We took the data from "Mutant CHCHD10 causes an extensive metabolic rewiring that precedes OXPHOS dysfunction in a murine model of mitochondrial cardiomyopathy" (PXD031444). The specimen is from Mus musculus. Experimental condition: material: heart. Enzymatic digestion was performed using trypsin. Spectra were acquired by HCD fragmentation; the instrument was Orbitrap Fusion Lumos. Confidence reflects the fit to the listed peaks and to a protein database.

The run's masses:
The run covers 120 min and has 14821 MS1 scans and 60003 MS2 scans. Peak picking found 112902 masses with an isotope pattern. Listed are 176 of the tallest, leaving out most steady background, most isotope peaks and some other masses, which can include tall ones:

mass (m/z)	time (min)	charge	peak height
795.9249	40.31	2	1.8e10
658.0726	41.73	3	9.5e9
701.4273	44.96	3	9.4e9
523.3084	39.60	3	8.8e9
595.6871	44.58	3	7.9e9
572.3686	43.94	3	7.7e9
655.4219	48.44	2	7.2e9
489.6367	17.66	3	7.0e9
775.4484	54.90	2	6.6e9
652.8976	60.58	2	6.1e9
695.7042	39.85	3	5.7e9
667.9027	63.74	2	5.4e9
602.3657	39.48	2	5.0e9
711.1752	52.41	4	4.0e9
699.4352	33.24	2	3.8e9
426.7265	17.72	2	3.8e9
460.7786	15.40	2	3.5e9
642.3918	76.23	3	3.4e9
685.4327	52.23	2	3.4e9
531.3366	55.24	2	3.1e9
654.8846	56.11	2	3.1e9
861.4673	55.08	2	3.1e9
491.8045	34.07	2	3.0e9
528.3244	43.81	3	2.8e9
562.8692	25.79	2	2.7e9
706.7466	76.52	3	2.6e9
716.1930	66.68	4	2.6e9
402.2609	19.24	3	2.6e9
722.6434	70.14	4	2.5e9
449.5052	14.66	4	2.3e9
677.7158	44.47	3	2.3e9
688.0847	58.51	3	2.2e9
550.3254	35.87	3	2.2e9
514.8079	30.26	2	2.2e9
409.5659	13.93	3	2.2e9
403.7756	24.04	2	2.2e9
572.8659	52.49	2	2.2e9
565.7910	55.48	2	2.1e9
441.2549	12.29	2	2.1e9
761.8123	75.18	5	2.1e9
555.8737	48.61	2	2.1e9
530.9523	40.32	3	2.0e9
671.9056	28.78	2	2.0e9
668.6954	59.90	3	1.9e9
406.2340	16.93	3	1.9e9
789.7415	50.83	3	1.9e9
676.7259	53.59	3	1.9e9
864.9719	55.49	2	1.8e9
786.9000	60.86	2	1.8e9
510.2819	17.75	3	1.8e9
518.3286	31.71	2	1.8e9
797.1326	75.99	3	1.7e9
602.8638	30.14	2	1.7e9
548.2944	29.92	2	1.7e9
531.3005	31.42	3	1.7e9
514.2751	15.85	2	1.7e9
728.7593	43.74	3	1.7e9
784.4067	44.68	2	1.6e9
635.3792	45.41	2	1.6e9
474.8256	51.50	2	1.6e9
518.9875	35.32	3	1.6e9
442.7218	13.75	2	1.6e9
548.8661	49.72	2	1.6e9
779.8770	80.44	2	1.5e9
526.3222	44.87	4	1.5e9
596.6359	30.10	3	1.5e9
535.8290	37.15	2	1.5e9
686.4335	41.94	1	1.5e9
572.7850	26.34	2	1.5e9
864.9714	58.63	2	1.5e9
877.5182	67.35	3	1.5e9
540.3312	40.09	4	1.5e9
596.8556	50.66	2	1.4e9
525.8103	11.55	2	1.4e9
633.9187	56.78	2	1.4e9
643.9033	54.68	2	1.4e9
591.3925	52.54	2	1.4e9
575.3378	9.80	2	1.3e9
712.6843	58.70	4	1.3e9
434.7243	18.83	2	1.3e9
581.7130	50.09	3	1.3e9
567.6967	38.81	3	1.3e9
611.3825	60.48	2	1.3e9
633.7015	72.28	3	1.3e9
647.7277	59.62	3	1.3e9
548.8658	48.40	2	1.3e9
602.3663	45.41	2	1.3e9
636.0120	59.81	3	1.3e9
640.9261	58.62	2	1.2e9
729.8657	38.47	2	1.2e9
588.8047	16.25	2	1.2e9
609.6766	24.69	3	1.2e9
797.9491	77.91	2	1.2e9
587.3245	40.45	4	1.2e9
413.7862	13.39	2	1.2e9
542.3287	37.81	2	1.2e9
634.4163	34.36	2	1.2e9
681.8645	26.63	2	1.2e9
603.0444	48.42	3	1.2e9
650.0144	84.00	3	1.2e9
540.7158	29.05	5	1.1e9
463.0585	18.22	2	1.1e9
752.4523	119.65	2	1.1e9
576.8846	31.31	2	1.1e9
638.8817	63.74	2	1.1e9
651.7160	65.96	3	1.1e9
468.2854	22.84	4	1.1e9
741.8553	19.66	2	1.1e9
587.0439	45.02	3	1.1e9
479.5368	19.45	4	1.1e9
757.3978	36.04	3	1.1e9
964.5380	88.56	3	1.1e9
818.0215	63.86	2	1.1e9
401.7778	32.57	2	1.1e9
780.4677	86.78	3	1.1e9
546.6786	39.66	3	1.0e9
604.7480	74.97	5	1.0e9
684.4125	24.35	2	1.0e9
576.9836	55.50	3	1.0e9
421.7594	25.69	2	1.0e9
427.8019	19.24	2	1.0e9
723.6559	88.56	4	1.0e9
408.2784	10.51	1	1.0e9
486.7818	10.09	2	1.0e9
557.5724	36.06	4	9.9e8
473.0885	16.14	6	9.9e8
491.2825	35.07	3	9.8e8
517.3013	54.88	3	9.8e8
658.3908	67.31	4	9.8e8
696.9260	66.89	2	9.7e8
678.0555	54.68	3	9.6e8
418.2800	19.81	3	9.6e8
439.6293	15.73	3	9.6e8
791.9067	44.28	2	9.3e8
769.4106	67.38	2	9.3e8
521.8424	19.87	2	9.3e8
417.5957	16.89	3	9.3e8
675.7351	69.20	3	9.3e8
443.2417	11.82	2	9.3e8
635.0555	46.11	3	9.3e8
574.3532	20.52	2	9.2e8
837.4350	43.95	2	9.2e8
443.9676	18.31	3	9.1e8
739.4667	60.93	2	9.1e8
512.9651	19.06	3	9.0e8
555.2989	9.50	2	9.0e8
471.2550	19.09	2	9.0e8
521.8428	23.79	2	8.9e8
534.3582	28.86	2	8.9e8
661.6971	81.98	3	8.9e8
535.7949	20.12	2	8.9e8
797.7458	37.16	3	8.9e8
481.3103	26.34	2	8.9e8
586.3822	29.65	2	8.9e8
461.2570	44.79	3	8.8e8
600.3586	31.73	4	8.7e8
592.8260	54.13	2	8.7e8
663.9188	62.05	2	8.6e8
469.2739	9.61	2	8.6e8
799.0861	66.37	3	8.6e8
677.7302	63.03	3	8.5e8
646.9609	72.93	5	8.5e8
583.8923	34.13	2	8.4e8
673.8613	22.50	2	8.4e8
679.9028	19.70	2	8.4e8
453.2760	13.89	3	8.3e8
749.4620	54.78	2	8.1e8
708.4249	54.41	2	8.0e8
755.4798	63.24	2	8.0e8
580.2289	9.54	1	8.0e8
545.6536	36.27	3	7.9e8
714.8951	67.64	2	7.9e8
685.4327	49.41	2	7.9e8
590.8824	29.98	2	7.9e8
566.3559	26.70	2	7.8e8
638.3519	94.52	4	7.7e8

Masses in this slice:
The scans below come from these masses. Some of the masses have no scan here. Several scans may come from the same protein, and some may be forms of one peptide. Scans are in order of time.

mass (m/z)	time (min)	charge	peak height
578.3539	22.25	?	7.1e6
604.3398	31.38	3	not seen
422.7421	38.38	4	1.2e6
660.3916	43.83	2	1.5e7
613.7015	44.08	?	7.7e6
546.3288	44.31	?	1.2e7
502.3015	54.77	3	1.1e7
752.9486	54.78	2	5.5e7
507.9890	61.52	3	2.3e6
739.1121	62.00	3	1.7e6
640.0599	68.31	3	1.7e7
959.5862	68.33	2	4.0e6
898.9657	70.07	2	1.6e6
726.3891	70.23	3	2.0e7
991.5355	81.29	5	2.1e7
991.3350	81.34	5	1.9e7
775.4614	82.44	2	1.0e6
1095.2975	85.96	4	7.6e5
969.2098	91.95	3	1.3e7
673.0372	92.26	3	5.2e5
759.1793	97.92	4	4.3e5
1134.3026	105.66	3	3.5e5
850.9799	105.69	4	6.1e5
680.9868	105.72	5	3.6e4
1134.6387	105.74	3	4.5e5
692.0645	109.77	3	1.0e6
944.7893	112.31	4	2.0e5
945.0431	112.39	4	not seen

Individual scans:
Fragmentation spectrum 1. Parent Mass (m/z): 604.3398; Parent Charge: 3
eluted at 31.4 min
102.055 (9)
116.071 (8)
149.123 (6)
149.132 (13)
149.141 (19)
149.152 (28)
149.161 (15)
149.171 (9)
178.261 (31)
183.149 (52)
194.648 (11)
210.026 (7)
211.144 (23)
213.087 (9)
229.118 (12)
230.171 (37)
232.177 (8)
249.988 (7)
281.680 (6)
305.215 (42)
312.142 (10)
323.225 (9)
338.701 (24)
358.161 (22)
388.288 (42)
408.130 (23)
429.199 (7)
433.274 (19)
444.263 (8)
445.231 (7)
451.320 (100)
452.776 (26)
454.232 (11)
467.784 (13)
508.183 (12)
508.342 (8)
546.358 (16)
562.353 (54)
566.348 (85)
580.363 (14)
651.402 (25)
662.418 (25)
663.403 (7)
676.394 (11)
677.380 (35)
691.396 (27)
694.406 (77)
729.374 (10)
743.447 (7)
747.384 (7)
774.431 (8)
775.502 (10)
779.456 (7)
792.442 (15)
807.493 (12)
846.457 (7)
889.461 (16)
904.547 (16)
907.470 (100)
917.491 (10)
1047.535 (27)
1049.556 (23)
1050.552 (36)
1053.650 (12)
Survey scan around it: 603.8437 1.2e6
Ranked matches:
1. K[+304.2071]EETDPLQDK[+304.2071] [good, 95%]
Peaks accounted for: y1 +K[+304.2071] = 451.32; y2 +D = 566.35; y3 +Q = 694.41; y4 +L = 807.49; y5 +P = 904.55; y5++ = 452.78; b2 +K[+304.2071]E = 562.35; b2++ = 281.68; b3 +E = 691.40; b4 +T = 792.44; b5 +D = 907.47; y3-H2O = 676.39; y3-NH3 = 677.38; y3-H2O++ = 338.70; y5-NH3++ = 444.26; b4-H2O = 774.43; b5-H2O = 889.46; b5-H2O++ = 445.23; a3 = 663.40; internal-PL-CO = 183.15; internal-PL = 211.14; internal-DP = 213.09; internal-DPLQ = 454.23; E immonium = 102.06; tag ion = 305.22

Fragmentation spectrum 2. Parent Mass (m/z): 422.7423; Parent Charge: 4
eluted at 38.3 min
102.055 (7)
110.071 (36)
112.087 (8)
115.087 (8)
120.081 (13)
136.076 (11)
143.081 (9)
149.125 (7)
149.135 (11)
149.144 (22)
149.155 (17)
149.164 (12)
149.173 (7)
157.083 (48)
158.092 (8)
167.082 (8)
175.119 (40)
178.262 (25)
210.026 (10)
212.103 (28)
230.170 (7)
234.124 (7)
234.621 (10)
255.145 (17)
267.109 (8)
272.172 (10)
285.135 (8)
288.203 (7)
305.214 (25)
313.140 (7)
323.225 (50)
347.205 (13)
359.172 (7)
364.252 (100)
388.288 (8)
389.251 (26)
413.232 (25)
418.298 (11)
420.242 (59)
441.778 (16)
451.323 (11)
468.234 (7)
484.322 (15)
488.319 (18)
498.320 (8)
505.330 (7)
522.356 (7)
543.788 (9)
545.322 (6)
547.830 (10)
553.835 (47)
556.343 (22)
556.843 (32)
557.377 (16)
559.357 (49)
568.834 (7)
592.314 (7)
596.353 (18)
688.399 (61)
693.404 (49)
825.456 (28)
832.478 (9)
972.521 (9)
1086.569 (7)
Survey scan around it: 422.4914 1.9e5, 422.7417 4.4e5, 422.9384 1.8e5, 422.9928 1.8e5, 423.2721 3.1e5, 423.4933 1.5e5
Ranked matches:
1. [+304.2071]-LSPNFHEAVTLR [firm, 99%]
Peaks accounted for: y1 +R = 175.12; y2 +L = 288.20; y3 +T = 389.25; y4 +V = 488.32; y5 +A = 559.36; y6 +E = 688.40; y7 +H = 825.46; y7++ = 413.23; y8 +F = 972.52; y9 +N = 1086.57; y9++ = 543.79; y10++ +P = 592.31; b1 +[+304.2071]-L = 418.30; b2 +S = 505.33; y1-NH3 = 158.09; internal-PNF = 359.17; E immonium = 102.06; H immonium = 110.07; R-NH3 immonium = 112.09; F immonium = 120.08; tag ion = 305.21

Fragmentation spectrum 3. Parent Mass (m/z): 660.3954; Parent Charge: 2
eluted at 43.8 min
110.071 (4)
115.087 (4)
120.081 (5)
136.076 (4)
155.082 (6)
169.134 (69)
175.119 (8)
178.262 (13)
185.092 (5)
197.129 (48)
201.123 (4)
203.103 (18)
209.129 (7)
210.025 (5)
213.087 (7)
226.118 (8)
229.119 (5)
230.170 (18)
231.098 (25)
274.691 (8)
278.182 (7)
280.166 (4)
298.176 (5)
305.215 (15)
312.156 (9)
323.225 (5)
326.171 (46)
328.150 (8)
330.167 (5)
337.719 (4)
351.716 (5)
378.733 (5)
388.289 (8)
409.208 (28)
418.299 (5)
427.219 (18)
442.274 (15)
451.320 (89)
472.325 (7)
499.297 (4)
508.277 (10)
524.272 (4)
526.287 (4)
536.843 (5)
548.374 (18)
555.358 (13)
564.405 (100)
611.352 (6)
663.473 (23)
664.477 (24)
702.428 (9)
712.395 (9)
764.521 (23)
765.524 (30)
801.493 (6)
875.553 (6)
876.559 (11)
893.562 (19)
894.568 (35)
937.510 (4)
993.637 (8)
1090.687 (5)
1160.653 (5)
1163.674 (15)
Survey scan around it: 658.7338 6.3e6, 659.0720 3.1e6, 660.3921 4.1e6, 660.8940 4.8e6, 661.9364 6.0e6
Ranked matches:
1. TEPVETVLK[+304.2071] [firm, 99%]
Peaks accounted for: y1 +K[+304.2071] = 451.32; y2 +L = 564.41; y3 +V = 663.47; y4 +T = 764.52; y5 +E = 893.56; b2 +TE = 231.10; b3 +P = 328.15; b4 +V = 427.22; y5-H2O = 875.55; b2-H2O = 213.09; b4-H2O = 409.21; a2 = 203.10; internal-VET-H2O = 312.16; internal-EPV = 326.17; internal-VET = 330.17; internal-PVETV = 526.29; tag ion = 305.22

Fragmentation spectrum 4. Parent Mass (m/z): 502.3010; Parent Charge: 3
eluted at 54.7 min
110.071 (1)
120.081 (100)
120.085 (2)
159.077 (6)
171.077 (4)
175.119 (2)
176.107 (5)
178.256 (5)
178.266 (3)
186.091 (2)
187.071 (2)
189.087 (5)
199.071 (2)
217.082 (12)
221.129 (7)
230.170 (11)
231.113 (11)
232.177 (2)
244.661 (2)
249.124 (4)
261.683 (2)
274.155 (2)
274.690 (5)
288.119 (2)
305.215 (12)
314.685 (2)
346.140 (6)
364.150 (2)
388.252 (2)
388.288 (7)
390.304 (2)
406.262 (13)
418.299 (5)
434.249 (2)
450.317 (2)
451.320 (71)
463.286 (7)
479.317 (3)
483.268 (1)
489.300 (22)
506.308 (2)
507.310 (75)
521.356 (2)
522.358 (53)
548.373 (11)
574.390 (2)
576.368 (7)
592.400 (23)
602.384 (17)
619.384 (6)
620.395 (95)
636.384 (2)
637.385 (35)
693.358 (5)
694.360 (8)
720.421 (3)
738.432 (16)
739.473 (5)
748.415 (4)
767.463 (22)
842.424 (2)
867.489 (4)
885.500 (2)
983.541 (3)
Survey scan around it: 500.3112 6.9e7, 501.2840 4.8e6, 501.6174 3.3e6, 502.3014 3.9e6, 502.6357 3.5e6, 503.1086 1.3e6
Ranked matches:
1. [+304.2071]-TTIFTDAK[+304.2071] [firm, 99%]
Peaks accounted for: y1 +K[+304.2071] = 451.32; y2 +A = 522.36; y2++ = 261.68; y3 +D = 637.39; y4 +T = 738.43; y5 +F = 885.50; b1 +[+304.2071]-T = 406.26; b2 +T = 507.31; b3 +I = 620.40; b4 +F = 767.46; b6 +TD = 983.54; y4-H2O = 720.42; y5-H2O = 867.49; y5-H2O++ = 434.25; b2-H2O = 489.30; b3-H2O = 602.38; a2 = 479.32; a3 = 592.40; a4 = 739.47; internal-DA-CO = 159.08; internal-DA = 187.07; internal-TD-CO = 189.09; internal-TD-H2O = 199.07; internal-TD = 217.08; internal-FT-CO = 221.13; internal-FT-H2O = 231.11; internal-FT = 249.12; internal-TDA = 288.12; internal-FTD-H2O = 346.14; internal-FTD = 364.15; F immonium = 120.08; tag ion = 305.22

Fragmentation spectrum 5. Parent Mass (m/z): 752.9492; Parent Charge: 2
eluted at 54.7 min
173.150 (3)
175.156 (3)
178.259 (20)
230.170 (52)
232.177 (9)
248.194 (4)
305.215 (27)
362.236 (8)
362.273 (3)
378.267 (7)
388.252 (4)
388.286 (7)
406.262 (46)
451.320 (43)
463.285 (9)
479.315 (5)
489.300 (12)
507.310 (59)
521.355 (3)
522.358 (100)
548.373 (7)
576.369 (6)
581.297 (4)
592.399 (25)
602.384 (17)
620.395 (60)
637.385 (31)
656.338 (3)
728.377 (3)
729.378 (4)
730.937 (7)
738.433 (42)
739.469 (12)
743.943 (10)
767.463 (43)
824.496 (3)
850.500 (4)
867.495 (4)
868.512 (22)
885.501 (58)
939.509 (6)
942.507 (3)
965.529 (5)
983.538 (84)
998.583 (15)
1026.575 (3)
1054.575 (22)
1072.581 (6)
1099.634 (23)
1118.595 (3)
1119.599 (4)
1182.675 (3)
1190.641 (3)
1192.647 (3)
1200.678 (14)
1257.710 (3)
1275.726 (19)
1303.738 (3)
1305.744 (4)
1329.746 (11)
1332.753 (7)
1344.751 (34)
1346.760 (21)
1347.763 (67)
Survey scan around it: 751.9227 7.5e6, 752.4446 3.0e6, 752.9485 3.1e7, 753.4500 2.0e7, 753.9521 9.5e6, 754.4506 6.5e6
Same neutral mass as scan 4, in a different charge state and at about the same time. The peaks in common include that scan's b3, b4, b6, y1, y2, y3, y4 and y5.
Ranked matches:
1. [+304.2071]-TTIFTDAK[+304.2071] [firm, 99%]
Peaks accounted for: y1 +K[+304.2071] = 451.32; y2 +A = 522.36; y3 +D = 637.39; y4 +T = 738.43; y5 +F = 885.50; y6 +I = 998.58; y7 +T = 1099.63; b1 +[+304.2071]-T = 406.26; b2 +T = 507.31; b3 +I = 620.40; b4 +F = 767.46; b5 +T = 868.51; b6 +D = 983.54; b7 +A = 1054.58; y5-H2O = 867.50; b2-H2O = 489.30; b3-H2O = 602.38; b5-H2O = 850.50; b6-H2O = 965.53; a1 = 378.27; a2 = 479.32; a3 = 592.40; a4 = 739.47; a7 = 1026.58; precursor-H2O++ = 743.94; tag ion = 305.22

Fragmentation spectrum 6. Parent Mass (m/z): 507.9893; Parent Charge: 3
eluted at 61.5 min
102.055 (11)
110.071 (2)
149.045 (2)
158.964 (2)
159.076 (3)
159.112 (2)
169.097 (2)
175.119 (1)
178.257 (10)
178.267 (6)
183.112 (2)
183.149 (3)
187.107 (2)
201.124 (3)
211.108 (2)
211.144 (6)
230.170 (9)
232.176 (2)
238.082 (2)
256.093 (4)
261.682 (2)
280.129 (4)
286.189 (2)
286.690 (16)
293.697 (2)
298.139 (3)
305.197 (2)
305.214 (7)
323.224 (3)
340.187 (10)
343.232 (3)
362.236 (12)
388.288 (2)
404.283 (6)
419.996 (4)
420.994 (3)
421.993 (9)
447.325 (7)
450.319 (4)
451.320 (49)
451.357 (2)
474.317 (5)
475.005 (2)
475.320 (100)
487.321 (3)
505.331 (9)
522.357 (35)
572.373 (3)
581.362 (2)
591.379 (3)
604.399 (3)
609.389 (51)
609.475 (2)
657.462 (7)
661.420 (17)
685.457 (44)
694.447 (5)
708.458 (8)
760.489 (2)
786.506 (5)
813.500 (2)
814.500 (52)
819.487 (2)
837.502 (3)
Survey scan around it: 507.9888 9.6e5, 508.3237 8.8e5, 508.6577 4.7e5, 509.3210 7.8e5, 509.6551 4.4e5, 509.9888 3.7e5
Ranked matches:
1. [+304.2071]-GLPLEVSAK[+304.2071] [firm, 99%]
Peaks accounted for: y1 +K[+304.2071] = 451.32; y2 +A = 522.36; y2++ = 261.68; y3 +S = 609.39; y3++ = 305.20; y4 +V = 708.46; y5 +E = 837.50; b1 +[+304.2071]-G = 362.24; b2 +L = 475.32; b3 +P = 572.37; b4 +L = 685.46; b5 +E = 814.50; y2-NH3 = 505.33; y3-H2O = 591.38; y5-H2O = 819.49; a2 = 447.33; a4 = 657.46; a5 = 786.51; internal-SA = 159.08; internal-VS-CO = 159.11; internal-VS-H2O = 169.10; internal-LP-CO = 183.15; internal-VS = 187.11; internal-LP = 211.14; internal-PLE = 340.19; E immonium = 102.06; tag ion = 305.21

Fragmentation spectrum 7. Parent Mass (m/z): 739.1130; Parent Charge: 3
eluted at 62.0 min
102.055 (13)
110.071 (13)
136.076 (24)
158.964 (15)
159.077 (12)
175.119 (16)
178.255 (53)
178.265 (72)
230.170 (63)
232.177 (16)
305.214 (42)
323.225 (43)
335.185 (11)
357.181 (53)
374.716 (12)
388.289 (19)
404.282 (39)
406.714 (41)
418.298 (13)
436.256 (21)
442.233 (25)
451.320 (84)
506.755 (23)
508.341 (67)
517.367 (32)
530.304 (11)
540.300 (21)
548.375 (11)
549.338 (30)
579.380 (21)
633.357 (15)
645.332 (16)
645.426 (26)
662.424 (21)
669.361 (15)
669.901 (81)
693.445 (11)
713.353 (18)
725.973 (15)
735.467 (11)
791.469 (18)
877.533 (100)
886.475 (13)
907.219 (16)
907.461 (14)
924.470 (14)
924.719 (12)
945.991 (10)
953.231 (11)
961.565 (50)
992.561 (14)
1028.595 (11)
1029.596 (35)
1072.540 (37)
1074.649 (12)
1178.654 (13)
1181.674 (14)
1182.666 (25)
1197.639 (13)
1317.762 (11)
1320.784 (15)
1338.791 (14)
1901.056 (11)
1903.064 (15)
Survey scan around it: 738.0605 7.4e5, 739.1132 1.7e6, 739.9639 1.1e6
Ranked matches:
1. [+304.2071]-MLIEK[+304.2071]DPSLEK[+304.2071] [firm, 99%]
Peaks accounted for: y1 +K[+304.2071] = 451.32; y3 +LE = 693.45; y5 +PS = 877.53; y6 +D = 992.56; b1 +[+304.2071]-M = 436.26; b2 +L = 549.34; b3 +I = 662.42; b4 +E = 791.47; b6 +K[+304.2071]D = 1338.79; b6++ = 669.90; b6-H2O = 1320.78; E immonium = 102.06; tag ion = 305.21

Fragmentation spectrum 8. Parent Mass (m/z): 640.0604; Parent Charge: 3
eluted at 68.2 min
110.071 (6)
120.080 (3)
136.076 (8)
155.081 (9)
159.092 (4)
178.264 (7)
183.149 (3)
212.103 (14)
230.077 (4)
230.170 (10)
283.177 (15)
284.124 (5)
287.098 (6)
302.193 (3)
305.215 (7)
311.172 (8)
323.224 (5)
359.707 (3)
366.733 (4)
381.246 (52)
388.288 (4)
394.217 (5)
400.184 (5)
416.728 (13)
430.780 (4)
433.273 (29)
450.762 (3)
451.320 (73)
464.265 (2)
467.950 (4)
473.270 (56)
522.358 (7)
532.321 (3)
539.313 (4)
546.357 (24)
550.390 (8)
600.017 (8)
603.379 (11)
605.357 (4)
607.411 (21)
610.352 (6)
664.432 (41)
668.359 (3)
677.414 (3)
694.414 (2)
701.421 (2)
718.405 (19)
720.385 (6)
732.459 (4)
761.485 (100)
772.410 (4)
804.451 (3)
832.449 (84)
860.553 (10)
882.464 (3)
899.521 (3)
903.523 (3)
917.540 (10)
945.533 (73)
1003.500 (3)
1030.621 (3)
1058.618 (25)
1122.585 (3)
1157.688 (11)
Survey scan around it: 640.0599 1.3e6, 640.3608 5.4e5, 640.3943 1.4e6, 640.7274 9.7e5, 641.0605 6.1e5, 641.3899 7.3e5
Ranked matches:
1. [+304.2071]-QIGDNLIVPGGVK[+304.2071] [firm, 99%]
Peaks accounted for: y1 +K[+304.2071] = 451.32; y2 +V = 550.39; y3 +G = 607.41; y4 +G = 664.43; y5 +P = 761.49; y5++ = 381.25; y6 +V = 860.55; y6++ = 430.78; b1 +[+304.2071]-Q = 433.27; b2 +I = 546.36; b3 +G = 603.38; b4 +D = 718.41; b5 +N = 832.45; b6 +L = 945.53; b7 +I = 1058.62; b8 +V = 1157.69; a5 = 804.45; a6 = 917.54; a7 = 1030.62; internal-PG = 155.08; internal-PGG = 212.10; internal-DN = 230.08; internal-GDN = 287.10; internal-VPGG = 311.17; internal-IGDN = 400.18; tag ion = 305.22

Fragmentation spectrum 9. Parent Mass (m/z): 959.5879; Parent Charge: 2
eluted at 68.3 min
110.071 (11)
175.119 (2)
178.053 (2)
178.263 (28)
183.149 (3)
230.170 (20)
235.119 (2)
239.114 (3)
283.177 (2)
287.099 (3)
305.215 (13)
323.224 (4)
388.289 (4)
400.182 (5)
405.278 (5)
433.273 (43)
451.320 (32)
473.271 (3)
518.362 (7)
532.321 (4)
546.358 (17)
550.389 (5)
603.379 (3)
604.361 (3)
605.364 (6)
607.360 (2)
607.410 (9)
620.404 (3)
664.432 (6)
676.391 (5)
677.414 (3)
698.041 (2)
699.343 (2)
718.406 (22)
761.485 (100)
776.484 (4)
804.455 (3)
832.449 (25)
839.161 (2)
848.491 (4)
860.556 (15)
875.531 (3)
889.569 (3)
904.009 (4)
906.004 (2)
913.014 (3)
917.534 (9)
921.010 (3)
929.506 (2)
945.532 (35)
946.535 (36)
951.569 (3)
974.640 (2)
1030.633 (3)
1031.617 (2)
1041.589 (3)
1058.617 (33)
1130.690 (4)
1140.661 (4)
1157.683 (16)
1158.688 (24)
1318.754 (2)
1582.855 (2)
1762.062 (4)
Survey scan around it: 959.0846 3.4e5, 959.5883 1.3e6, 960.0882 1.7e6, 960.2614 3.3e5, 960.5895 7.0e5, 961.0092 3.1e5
The same neutral mass as scan 8, in a different charge state and at about the same time. Shared peaks include that scan's b7, b8, y1, y2, y3, y4, y5 and y6.
Ranked matches:
1. [+304.2071]-QIGDNLIVPGGVK[+304.2071] [firm, 99%]
Peaks accounted for: y1 +K[+304.2071] = 451.32; y2 +V = 550.39; y3 +G = 607.41; y4 +G = 664.43; y5 +P = 761.49; y6 +V = 860.56; b1 +[+304.2071]-Q = 433.27; b2 +I = 546.36; b3 +G = 603.38; b4 +D = 718.41; b5 +N = 832.45; b6 +L = 945.53; b7 +I = 1058.62; b8 +V = 1157.68; b7-NH3 = 1041.59; b8-NH3 = 1140.66; a1 = 405.28; a2 = 518.36; a5 = 804.46; a6 = 917.53; internal-GDN = 287.10; internal-IGDN = 400.18; tag ion = 305.22; b6 isotope = 946.54

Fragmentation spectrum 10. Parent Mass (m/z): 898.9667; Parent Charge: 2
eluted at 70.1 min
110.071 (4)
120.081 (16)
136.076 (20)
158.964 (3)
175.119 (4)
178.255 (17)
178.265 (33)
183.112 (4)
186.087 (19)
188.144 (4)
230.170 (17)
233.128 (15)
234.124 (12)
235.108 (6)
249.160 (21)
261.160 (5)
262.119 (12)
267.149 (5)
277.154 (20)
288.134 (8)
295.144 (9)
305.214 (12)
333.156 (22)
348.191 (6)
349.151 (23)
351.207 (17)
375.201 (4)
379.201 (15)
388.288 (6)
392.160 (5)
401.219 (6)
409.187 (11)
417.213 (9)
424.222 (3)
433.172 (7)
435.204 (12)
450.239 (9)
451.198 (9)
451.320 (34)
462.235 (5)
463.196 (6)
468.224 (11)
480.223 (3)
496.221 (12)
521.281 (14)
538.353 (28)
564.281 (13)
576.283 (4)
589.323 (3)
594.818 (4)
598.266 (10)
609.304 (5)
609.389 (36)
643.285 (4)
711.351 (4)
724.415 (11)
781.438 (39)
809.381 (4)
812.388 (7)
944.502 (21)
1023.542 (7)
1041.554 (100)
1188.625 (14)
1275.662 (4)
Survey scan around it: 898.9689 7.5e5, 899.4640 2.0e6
Ranked matches:
1. IYANFFPYGDASK[+304.2071] [firm, 99%]
Peaks accounted for: y1 +K[+304.2071] = 451.32; y2 +S = 538.35; y3 +A = 609.39; y4 +D = 724.42; y5 +G = 781.44; y6 +Y = 944.50; y7 +P = 1041.55; y7++ = 521.28; y8 +F = 1188.63; y8++ = 594.82; b2 +IY = 277.15; b3 +A = 348.19; b4 +N = 462.24; b5 +F = 609.30; y7-H2O = 1023.54; a2 = 249.16; internal-AN = 186.09; internal-NF-CO = 234.12; internal-YA = 235.11; internal-NF = 262.12; internal-FF-CO = 267.15; internal-FF = 295.14; internal-ANF = 333.16; internal-YAN = 349.15; internal-NFF = 409.19; internal-PYGD = 433.17; internal-ANFF = 480.22; internal-YANF = 496.22; F immonium = 120.08; Y immonium = 136.08; tag ion = 305.21

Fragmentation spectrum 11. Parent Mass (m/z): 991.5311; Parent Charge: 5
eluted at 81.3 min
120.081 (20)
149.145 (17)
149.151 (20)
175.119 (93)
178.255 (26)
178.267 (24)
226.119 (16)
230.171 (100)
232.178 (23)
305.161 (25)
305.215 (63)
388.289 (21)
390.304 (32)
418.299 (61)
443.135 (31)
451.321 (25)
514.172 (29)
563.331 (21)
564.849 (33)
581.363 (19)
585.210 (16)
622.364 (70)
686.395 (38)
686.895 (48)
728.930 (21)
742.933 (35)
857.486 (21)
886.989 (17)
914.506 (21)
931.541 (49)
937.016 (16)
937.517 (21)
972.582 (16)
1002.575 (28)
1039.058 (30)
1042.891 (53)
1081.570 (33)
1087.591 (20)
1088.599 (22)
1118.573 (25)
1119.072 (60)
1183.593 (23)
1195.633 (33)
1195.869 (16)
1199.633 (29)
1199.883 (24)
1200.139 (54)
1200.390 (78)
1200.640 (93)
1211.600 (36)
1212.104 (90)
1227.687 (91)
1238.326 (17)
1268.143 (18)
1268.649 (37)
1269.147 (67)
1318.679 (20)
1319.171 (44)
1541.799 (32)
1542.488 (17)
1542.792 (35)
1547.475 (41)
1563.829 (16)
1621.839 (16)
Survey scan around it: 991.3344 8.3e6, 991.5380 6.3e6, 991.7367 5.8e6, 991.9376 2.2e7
Ranked matches:
1. [+304.2071]-LYK[+304.2071]DDQLLDDGK[+304.2071]TLGEC[+57.0215]GFTSQ[+0.9840]TARPQAPATVGLAFR [fair, 65%]
2. [+304.2071]-LYK[+304.2071]DDQLLDDGK[+304.2071]TLGEC[+57.0215]GFTSQTAR[+0.9840]PQAPATVGLAFR [speculative, 5%]
3. [+304.2071]-LYK[+304.2071]DDQ[+0.9840]LLDDGK[+304.2071]TLGEC[+57.0215]GFTSQTARPQAPATVGLAFR [speculative, 5%]
4. [+304.2071]-LYK[+304.2071]DDQLLDDGK[+304.2071]TLGEC[+57.0215]GFTSQTARPQAPATVGLAFR as its M+1 isotope [speculative, 5%]
Peaks accounted for (top candidate): y1 +R = 175.12; y5 = 563.33; y9 = 931.54; y10 +A = 1002.58; y12 +PQ = 1227.69; y18++ = 937.02; y20++ +GF = 1039.06; y21++ +C[+57.0215] = 1119.07; y22++ +E = 1183.59; y23++ +G = 1212.10; y24++ +L = 1268.65; y25++ +T = 1319.17; y27++ +GK[+304.2071] = 1563.83; y27+++ = 1042.89; b1 +[+304.2071]-L = 418.30; b2 +Y = 581.36; b4++ +K[+304.2071]D = 564.85; b5++ +D = 622.36; b6++ +Q = 686.40; b7++ +L = 742.93; b10++ +LDD = 914.51; y2-NH3 = 305.16; a1 = 390.30; internal-PQ = 226.12; F immonium = 120.08; tag ion = 305.22; b6++ isotope = 686.90; y18++ isotope = 937.52; y24++ isotope = 1269.15

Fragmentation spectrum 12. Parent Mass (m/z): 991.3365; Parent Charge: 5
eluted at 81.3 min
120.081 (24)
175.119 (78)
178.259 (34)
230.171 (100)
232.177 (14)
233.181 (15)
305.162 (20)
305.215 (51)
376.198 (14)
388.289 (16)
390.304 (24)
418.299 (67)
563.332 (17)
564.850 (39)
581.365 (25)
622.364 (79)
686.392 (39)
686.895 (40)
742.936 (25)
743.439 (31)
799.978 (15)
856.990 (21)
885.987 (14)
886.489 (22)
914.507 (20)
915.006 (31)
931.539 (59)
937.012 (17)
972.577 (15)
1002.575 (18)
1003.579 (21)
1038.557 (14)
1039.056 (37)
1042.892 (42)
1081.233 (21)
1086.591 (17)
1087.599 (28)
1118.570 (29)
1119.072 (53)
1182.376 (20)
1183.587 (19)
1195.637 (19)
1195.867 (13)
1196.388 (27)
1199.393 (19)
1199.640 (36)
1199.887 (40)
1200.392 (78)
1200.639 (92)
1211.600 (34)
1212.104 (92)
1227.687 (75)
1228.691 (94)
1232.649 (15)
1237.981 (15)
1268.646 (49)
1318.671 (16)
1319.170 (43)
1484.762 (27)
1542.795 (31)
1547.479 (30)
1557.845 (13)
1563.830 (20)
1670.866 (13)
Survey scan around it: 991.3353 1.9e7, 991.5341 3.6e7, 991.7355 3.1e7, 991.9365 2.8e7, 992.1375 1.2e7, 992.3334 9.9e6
Ranked matches:
1. [+304.2071]-LYK[+304.2071]DDQLLDDGK[+304.2071]TLGEC[+57.0215]GFTSQTARPQAPATVGLAFR [firm, 99%]
Peaks accounted for: y1 +R = 175.12; y5 = 563.33; y9 = 931.54; y10 +A = 1002.58; y12 +PQ = 1227.69; y17++ = 885.99; y20++ +GFT = 1038.56; y21++ +C[+57.0215] = 1118.57; y23++ +GE = 1211.60; y25++ +TL = 1318.67; b1 +[+304.2071]-L = 418.30; b2 +Y = 581.37; b4++ +K[+304.2071]D = 564.85; b5++ +D = 622.36; b6++ +Q = 686.39; b7++ +L = 742.94; b9++ +LD = 856.99; b10++ +D = 914.51; y2-NH3 = 305.16; y3-NH3 = 376.20; a1 = 390.30; F immonium = 120.08; tag ion = 305.22; b6++ isotope = 686.90; b7++ isotope = 743.44; y17++ isotope = 886.49; b10++ isotope = 915.01; y10 isotope = 1003.58; y21++ isotope = 1119.07; y23++ isotope = 1212.10; y12 isotope = 1228.69; y25++ isotope = 1319.17

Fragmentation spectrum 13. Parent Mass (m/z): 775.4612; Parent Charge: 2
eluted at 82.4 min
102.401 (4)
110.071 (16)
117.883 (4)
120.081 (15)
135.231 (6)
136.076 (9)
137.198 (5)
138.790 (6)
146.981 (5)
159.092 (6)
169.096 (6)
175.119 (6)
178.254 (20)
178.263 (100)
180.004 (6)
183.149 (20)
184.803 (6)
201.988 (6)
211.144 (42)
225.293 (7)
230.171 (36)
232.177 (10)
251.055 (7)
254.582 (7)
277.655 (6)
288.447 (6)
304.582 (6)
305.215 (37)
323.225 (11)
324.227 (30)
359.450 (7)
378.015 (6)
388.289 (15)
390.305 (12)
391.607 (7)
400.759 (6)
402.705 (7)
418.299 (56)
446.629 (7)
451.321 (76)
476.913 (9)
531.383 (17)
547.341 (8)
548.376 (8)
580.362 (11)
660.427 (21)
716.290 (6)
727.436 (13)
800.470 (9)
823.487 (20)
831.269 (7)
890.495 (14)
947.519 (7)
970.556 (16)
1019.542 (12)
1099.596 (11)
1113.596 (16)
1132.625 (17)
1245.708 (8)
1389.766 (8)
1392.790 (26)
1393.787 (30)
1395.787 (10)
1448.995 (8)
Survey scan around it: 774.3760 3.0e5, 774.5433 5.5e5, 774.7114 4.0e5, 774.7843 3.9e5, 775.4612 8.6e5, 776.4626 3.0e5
Ranked matches:
1. [+304.2071]-IIEYFEK[+304.2071] [firm, 99%]
Peaks accounted for: y1 +K[+304.2071] = 451.32; y2 +E = 580.36; y3 +F = 727.44; y4 +Y = 890.50; y5 +E = 1019.54; y6 +I = 1132.63; b1 +[+304.2071]-I = 418.30; b2 +I = 531.38; b3 +E = 660.43; b4 +Y = 823.49; b5 +F = 970.56; b6 +E = 1099.60; a1 = 390.31; F immonium = 120.08; Y immonium = 136.08; tag ion = 305.22

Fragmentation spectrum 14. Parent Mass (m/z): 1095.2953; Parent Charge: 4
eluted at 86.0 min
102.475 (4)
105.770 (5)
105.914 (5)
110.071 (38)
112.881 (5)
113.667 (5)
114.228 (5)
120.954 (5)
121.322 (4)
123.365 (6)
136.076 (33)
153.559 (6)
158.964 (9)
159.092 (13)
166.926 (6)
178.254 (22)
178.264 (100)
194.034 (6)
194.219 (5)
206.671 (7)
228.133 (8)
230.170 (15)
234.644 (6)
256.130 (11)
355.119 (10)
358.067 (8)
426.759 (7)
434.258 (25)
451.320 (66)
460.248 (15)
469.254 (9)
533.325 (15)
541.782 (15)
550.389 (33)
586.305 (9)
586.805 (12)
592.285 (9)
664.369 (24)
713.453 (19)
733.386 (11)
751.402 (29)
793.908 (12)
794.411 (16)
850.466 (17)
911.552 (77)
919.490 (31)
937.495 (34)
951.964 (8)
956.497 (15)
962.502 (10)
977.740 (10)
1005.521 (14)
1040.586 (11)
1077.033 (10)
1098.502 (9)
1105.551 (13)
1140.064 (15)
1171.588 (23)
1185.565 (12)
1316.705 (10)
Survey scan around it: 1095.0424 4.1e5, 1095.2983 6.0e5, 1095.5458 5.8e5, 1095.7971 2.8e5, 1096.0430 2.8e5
Ranked matches:
1. [+304.2071]-EVMSVSYASTN[+0.9840]LEWLHGC[+57.0215]PPPYHTFEEPTYVK[+304.2071] [tentative, 45%]
2. [+304.2071]-EVMSVSYASTNLEWLHGC[+57.0215]PPPYHTFEEPTYVK[+304.2071] as its M+1 isotope [tentative, 40%]
Peaks accounted for (top candidate): y1 +K[+304.2071] = 451.32; y2 +V = 550.39; y3 +Y = 713.45; y5 +PT = 911.55; y6 +E = 1040.59; y8 +FE = 1316.71; y13++ = 956.50; b1 +[+304.2071]-E = 434.26; b2 +V = 533.33; b3 +M = 664.37; b4 +S = 751.40; b5 +V = 850.47; b6 +S = 937.50; b8 +YA = 1171.59; b16++ = 1077.03; b17++ +G = 1105.55; b18++ +C[+57.0215] = 1185.57; b4-H2O = 733.39; b6-H2O = 919.49; internal-HGC[+57.0215] = 355.12; internal-PPPYH = 592.29; H immonium = 110.07; Y immonium = 136.08; W immonium = 159.09

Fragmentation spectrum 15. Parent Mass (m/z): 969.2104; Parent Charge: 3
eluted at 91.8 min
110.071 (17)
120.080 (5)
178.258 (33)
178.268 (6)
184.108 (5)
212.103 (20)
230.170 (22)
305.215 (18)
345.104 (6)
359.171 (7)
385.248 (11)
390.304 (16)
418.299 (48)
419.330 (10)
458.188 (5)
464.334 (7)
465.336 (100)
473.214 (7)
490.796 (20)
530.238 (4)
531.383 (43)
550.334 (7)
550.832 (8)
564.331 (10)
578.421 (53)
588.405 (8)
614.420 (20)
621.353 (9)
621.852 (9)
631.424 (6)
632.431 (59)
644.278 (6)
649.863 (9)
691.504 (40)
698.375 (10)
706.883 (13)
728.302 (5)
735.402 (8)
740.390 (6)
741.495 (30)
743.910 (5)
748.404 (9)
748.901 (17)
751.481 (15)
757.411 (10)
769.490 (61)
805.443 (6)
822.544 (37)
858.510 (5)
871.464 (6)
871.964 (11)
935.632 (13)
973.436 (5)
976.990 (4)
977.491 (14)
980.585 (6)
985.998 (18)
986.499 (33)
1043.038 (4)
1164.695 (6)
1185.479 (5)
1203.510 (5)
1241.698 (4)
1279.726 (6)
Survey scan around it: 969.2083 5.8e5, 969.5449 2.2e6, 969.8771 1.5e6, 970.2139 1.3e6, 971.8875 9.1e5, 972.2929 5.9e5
Ranked matches: no peptide assigned

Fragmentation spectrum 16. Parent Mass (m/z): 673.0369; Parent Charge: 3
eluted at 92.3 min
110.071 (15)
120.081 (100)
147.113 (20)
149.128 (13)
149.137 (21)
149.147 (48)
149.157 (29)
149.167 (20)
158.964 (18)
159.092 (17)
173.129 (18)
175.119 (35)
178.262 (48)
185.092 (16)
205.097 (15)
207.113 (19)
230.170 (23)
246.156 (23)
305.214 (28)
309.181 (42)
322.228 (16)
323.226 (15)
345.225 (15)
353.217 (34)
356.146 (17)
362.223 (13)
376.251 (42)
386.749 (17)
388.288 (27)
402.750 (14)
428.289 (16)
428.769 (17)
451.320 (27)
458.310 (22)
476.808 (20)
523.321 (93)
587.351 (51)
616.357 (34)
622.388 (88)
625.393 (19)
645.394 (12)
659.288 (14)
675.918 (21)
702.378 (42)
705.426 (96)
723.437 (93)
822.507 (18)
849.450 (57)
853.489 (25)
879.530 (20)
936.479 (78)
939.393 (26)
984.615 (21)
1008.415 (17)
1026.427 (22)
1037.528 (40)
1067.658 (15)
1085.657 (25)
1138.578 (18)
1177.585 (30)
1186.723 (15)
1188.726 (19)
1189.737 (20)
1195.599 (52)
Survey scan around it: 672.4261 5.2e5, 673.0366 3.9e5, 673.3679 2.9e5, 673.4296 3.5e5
Ranked matches:
1. [+304.2071]-AFVTVGTTSFDELVAR [firm, 99%]
Peaks accounted for: y1 +R = 175.12; y2 +A = 246.16; y3 +V = 345.23; y4 +L = 458.31; y5 +E = 587.35; y6 +D = 702.38; y7 +F = 849.45; y8 +S = 936.48; y9 +T = 1037.53; y10 +T = 1138.58; y11 +G = 1195.60; b1 +[+304.2071]-A = 376.25; b2 +F = 523.32; b3 +V = 622.39; b4 +T = 723.44; b5 +V = 822.51; b6 +G = 879.53; y11-H2O = 1177.59; b4-H2O = 705.43; F immonium = 120.08; tag ion = 305.21

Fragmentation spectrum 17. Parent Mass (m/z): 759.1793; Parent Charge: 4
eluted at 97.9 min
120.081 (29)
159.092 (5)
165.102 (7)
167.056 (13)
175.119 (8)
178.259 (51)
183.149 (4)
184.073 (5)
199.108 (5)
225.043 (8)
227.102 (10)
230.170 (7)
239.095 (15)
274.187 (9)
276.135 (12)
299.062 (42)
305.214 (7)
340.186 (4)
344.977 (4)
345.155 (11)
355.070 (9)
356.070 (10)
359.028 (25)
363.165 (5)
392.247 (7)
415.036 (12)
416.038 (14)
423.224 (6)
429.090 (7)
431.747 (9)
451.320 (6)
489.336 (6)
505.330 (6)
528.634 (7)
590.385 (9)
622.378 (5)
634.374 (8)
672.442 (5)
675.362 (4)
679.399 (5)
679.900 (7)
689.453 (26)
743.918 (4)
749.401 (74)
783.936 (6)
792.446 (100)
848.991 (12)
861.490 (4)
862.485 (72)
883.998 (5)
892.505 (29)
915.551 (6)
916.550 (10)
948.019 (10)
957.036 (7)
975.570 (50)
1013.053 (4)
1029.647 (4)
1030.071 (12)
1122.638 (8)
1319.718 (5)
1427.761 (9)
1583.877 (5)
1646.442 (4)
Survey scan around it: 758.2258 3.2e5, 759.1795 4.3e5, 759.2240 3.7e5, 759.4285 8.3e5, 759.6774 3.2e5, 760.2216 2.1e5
Ranked matches:
1. [+304.2071]-SLEDLIFQSLPENASHK[+304.2071]LEVR [firm, 99%]
Peaks accounted for: y1 +R = 175.12; y2 +V = 274.19; y8++ = 622.38; y9++ +N = 679.40; y10++ +E = 743.92; y11 +P = 1583.88; y11++ = 792.45; y11+++ = 528.63; y12++ +L = 848.99; y13++ +S = 892.51; y15++ +FQ = 1030.07; b1 +[+304.2071]-S = 392.25; b2 +L = 505.33; b3 +E = 634.37; b4 +D = 749.40; b5 +L = 862.49; b6 +I = 975.57; b7 +F = 1122.64; y11-NH3++ = 783.94; y13-NH3++ = 884.00; y14-NH3++ = 948.02; b9-H2O = 1319.72; internal-PE-CO = 199.11; internal-PE = 227.10; internal-FQ = 276.14; internal-LPE = 340.19; internal-FQS-H2O = 345.16; internal-FQS = 363.17; F immonium = 120.08; tag ion = 305.21; y9++ isotope = 679.90

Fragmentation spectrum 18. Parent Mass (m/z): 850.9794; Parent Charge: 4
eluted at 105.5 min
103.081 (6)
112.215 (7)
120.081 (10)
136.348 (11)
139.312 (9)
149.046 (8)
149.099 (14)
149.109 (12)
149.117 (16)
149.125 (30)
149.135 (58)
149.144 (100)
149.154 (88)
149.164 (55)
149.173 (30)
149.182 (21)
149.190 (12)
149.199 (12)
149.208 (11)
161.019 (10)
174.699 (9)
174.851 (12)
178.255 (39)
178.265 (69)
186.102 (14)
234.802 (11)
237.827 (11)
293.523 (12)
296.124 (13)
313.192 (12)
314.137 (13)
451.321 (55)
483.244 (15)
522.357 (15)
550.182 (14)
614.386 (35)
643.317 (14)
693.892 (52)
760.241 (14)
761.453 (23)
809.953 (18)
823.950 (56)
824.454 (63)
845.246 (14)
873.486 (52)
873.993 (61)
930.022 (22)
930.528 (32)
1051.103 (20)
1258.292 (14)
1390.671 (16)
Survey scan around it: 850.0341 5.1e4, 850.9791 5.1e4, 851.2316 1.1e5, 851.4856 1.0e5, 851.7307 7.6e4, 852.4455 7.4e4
Ranked matches:
1. [+304.2071]-LK[+304.2071]EYDEPYVLLQNPESLFYK[+304.2071] [good, 90%]
Peaks accounted for: y1 +K[+304.2071] = 451.32; y2 +Y = 614.39; y3 +F = 761.45; b6++ = 693.89; b8++ +PY = 823.95; b9++ +V = 873.49; b10++ +L = 930.02; internal-PES-H2O = 296.12; internal-PES = 314.14; F immonium = 120.08; b8++ isotope = 824.45; b9++ isotope = 873.99; b10++ isotope = 930.53

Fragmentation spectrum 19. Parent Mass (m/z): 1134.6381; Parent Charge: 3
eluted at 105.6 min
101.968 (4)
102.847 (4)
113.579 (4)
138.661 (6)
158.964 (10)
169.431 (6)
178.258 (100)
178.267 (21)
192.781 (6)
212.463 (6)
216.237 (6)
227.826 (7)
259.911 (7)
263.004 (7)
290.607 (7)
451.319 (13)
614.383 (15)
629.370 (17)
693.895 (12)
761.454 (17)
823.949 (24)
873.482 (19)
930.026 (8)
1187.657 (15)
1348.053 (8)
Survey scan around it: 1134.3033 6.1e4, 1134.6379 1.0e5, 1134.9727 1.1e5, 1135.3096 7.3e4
Ranked matches:
1. [+304.2071]-LK[+304.2071]EYDEPYVLLQNPESLFYK[+304.2071] as its M+1 isotope [good, 90%]
Peaks accounted for: y1 +K[+304.2071] = 451.32; y2 +Y = 614.38; y3 +F = 761.45; y7 = 1187.66; b5++ = 629.37; b6++ +E = 693.90; b8++ +PY = 823.95; b9++ +V = 873.48; b10++ +L = 930.03

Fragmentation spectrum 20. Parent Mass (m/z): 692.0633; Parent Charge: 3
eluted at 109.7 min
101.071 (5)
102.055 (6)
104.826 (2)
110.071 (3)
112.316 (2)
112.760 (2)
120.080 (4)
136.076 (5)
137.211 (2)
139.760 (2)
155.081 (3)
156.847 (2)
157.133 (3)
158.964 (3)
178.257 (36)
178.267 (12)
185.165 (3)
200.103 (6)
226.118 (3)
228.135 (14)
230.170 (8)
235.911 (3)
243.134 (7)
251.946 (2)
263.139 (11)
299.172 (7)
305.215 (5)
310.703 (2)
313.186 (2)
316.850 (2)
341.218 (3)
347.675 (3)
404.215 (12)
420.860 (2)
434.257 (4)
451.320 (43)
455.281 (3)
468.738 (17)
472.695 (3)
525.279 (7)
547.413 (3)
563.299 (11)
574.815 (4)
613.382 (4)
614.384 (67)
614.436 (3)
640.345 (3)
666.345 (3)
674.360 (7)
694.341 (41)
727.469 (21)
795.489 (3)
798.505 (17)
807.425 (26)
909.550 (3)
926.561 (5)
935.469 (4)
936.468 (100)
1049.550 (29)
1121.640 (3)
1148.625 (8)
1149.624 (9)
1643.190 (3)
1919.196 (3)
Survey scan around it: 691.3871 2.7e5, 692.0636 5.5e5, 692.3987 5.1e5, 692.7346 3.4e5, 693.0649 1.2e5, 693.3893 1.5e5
Ranked matches:
1. [+304.2071]-EEMLEIVQAIYK[+304.2071] [firm, 99%]
Peaks accounted for: y1 +K[+304.2071] = 451.32; y2 +Y = 614.38; y3 +I = 727.47; y4 +A = 798.51; y5 +Q = 926.56; b1 +[+304.2071]-E = 434.26; b2 +E = 563.30; b3 +M = 694.34; b4 +L = 807.43; b5 +E = 936.47; b6 +I = 1049.55; b7 +V = 1148.63; a3 = 666.35; internal-QA = 200.10; internal-VQ = 228.14; internal-LE = 243.13; internal-VQA = 299.17; internal-QAI = 313.19; internal-IVQ = 341.22; Q immonium = 101.07; E immonium = 102.06; Y immonium = 136.08; tag ion = 305.22; b7 isotope = 1149.62

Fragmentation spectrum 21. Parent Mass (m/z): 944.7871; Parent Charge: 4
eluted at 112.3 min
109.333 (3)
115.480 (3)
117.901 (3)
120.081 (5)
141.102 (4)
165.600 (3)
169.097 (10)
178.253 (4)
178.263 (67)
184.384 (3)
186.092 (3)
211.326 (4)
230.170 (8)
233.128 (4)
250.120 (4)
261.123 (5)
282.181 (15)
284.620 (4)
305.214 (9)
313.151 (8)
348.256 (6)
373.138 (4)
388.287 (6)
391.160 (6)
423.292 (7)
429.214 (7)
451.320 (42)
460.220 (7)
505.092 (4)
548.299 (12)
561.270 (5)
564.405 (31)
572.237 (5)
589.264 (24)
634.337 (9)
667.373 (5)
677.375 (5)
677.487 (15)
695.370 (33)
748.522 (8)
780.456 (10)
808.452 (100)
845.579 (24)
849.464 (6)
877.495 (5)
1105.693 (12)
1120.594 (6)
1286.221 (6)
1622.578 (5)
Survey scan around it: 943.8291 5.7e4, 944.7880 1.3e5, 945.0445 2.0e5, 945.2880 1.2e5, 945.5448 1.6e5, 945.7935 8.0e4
Ranked matches:
1. [+304.2071]-NEFIPTNFEILSLEK[+304.2071]DATPYPALIK[+304.2071] [good, 90%]
Peaks accounted for: y1 +K[+304.2071] = 451.32; y2 +I = 564.41; y3 +L = 677.49; y4 +A = 748.52; y5 +P = 845.58; y5++ = 423.29; y7 +PY = 1105.69; b2 +[+304.2071]-NE = 548.30; b3 +F = 695.37; b4 +I = 808.45; b7 +PTN = 1120.59; a3 = 667.37; a4 = 780.46; internal-PA-CO = 141.10; internal-PA = 169.10; internal-PY-CO = 233.13; internal-PY = 261.12; internal-PAL = 282.18; internal-PTN = 313.15; internal-NFE = 391.16; internal-PYPA = 429.21; internal-PTNF = 460.22; internal-PTNFE = 589.26; internal-EK[+304.2071]D = 677.38; F immonium = 120.08; tag ion = 305.21

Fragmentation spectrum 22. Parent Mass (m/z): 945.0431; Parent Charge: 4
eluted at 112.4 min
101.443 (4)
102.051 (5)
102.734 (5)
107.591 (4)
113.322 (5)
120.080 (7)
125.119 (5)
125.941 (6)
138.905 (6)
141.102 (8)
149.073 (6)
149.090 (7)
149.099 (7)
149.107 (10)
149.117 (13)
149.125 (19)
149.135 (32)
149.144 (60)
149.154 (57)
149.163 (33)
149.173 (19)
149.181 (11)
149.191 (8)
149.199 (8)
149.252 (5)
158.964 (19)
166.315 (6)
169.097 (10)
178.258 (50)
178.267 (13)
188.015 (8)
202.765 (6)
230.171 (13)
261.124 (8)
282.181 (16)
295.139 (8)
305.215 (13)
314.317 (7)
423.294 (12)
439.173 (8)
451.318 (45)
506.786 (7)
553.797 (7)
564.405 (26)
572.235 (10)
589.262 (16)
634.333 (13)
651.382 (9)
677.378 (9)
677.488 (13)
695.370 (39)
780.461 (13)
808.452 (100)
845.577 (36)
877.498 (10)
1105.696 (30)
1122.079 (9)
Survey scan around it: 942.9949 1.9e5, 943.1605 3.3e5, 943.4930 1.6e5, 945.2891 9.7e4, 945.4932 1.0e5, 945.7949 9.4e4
Ranked matches:
1. [+304.2071]-NEFIPTNFEILSLEK[+304.2071]DATPYPALIK[+304.2071] as its M+1 isotope [good, 90%]
Peaks accounted for: y1 +K[+304.2071] = 451.32; y2 +I = 564.41; y3 +L = 677.49; y5 +PA = 845.58; y5++ = 423.29; y7 +PY = 1105.70; b3 +[+304.2071]-NEF = 695.37; b4 +I = 808.45; a4 = 780.46; internal-PAL = 282.18; internal-PTNFE = 589.26; internal-EK[+304.2071]D = 677.38; F immonium = 120.08; tag ion = 305.22

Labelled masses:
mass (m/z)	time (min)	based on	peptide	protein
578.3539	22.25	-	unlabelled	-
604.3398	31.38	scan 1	K[+304.2071]EETDPLQDK[+304.2071]	Fam210a
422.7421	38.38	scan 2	[+304.2071]-LSPNFHEAVTLR	Ptgr3
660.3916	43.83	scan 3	TEPVETVLK[+304.2071]	Ptgr3
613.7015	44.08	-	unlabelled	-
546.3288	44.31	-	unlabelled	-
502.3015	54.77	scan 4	[+304.2071]-TTIFTDAK[+304.2071]	Elob
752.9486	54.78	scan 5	[+304.2071]-TTIFTDAK[+304.2071]	Elob
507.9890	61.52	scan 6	[+304.2071]-GLPLEVSAK[+304.2071]	Oplah
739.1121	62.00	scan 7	[+304.2071]-MLIEK[+304.2071]DPSLEK[+304.2071]	Pphln1
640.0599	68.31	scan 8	[+304.2071]-QIGDNLIVPGGVK[+304.2071]	Dpysl3
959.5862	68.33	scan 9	[+304.2071]-QIGDNLIVPGGVK[+304.2071]	Dpysl3
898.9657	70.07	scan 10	IYANFFPYGDASK[+304.2071]	Hpca (or a close relative)
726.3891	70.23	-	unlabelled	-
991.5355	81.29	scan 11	[+304.2071]-LYK[+304.2071]DDQLLDDGK[+304.2071]TLGEC[+57.0215]GFTSQ[+0.9840]TARPQAPATVGLAFR (modification uncertain)	Elob
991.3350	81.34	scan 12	[+304.2071]-LYK[+304.2071]DDQLLDDGK[+304.2071]TLGEC[+57.0215]GFTSQTARPQAPATVGLAFR	Elob
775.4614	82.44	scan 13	[+304.2071]-IIEYFEK[+304.2071]	Abcc4
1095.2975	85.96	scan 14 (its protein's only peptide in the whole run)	[+304.2071]-EVMSVSYASTN[+0.9840]LEWLHGC[+57.0215]PPPYHTFEEPTYVK[+304.2071] (uncertain)	Mtco1 (rests on one peptide)
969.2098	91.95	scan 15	unlabelled	-
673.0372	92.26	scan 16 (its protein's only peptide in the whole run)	[+304.2071]-AFVTVGTTSFDELVAR	Alg13 (rests on one peptide)
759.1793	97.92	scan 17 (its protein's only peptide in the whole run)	[+304.2071]-SLEDLIFQSLPENASHK[+304.2071]LEVR	Ate1 (rests on one peptide)
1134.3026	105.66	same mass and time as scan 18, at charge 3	[+304.2071]-LK[+304.2071]EYDEPYVLLQNPESLFYK[+304.2071]	Abcc4
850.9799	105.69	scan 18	[+304.2071]-LK[+304.2071]EYDEPYVLLQNPESLFYK[+304.2071]	Abcc4
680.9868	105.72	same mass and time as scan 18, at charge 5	[+304.2071]-LK[+304.2071]EYDEPYVLLQNPESLFYK[+304.2071]	Abcc4
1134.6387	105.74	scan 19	[+304.2071]-LK[+304.2071]EYDEPYVLLQNPESLFYK[+304.2071] as its M+1 isotope	Abcc4
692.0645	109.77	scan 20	[+304.2071]-EEMLEIVQAIYK[+304.2071]	Hpca
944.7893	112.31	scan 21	[+304.2071]-NEFIPTNFEILSLEK[+304.2071]DATPYPALIK[+304.2071]	Ide
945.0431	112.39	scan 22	[+304.2071]-NEFIPTNFEILSLEK[+304.2071]DATPYPALIK[+304.2071] as its M+1 isotope	Ide

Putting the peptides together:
- Scans 2 and 3: 2 peptides of Prostaglandin reductase-3 (Ptgr3, Q8BGC4). These scans cover residues 41-52 and 226-234 of its 377 residues.
- Scans 4, 5, 11 and 12: 2 peptides of Elongin-B (Elob, P62869). These scans cover residues 12-19 and 44-80 of its 118 residues.
- Scans 10 and 20: 2 peptides of Neuron-specific calcium-binding protein hippocalcin (Hpca, P84075). These scans cover residues 51-63 and 119-130 of its 193 residues. 1 of the peptides could also come from a close relative.
- Scans 13, 18 and 19: 2 peptides of ATP-binding cassette sub-family C member 4 (Abcc4, E9Q236). These scans cover residues 116-122 and 1252-1271 of its 1325 residues.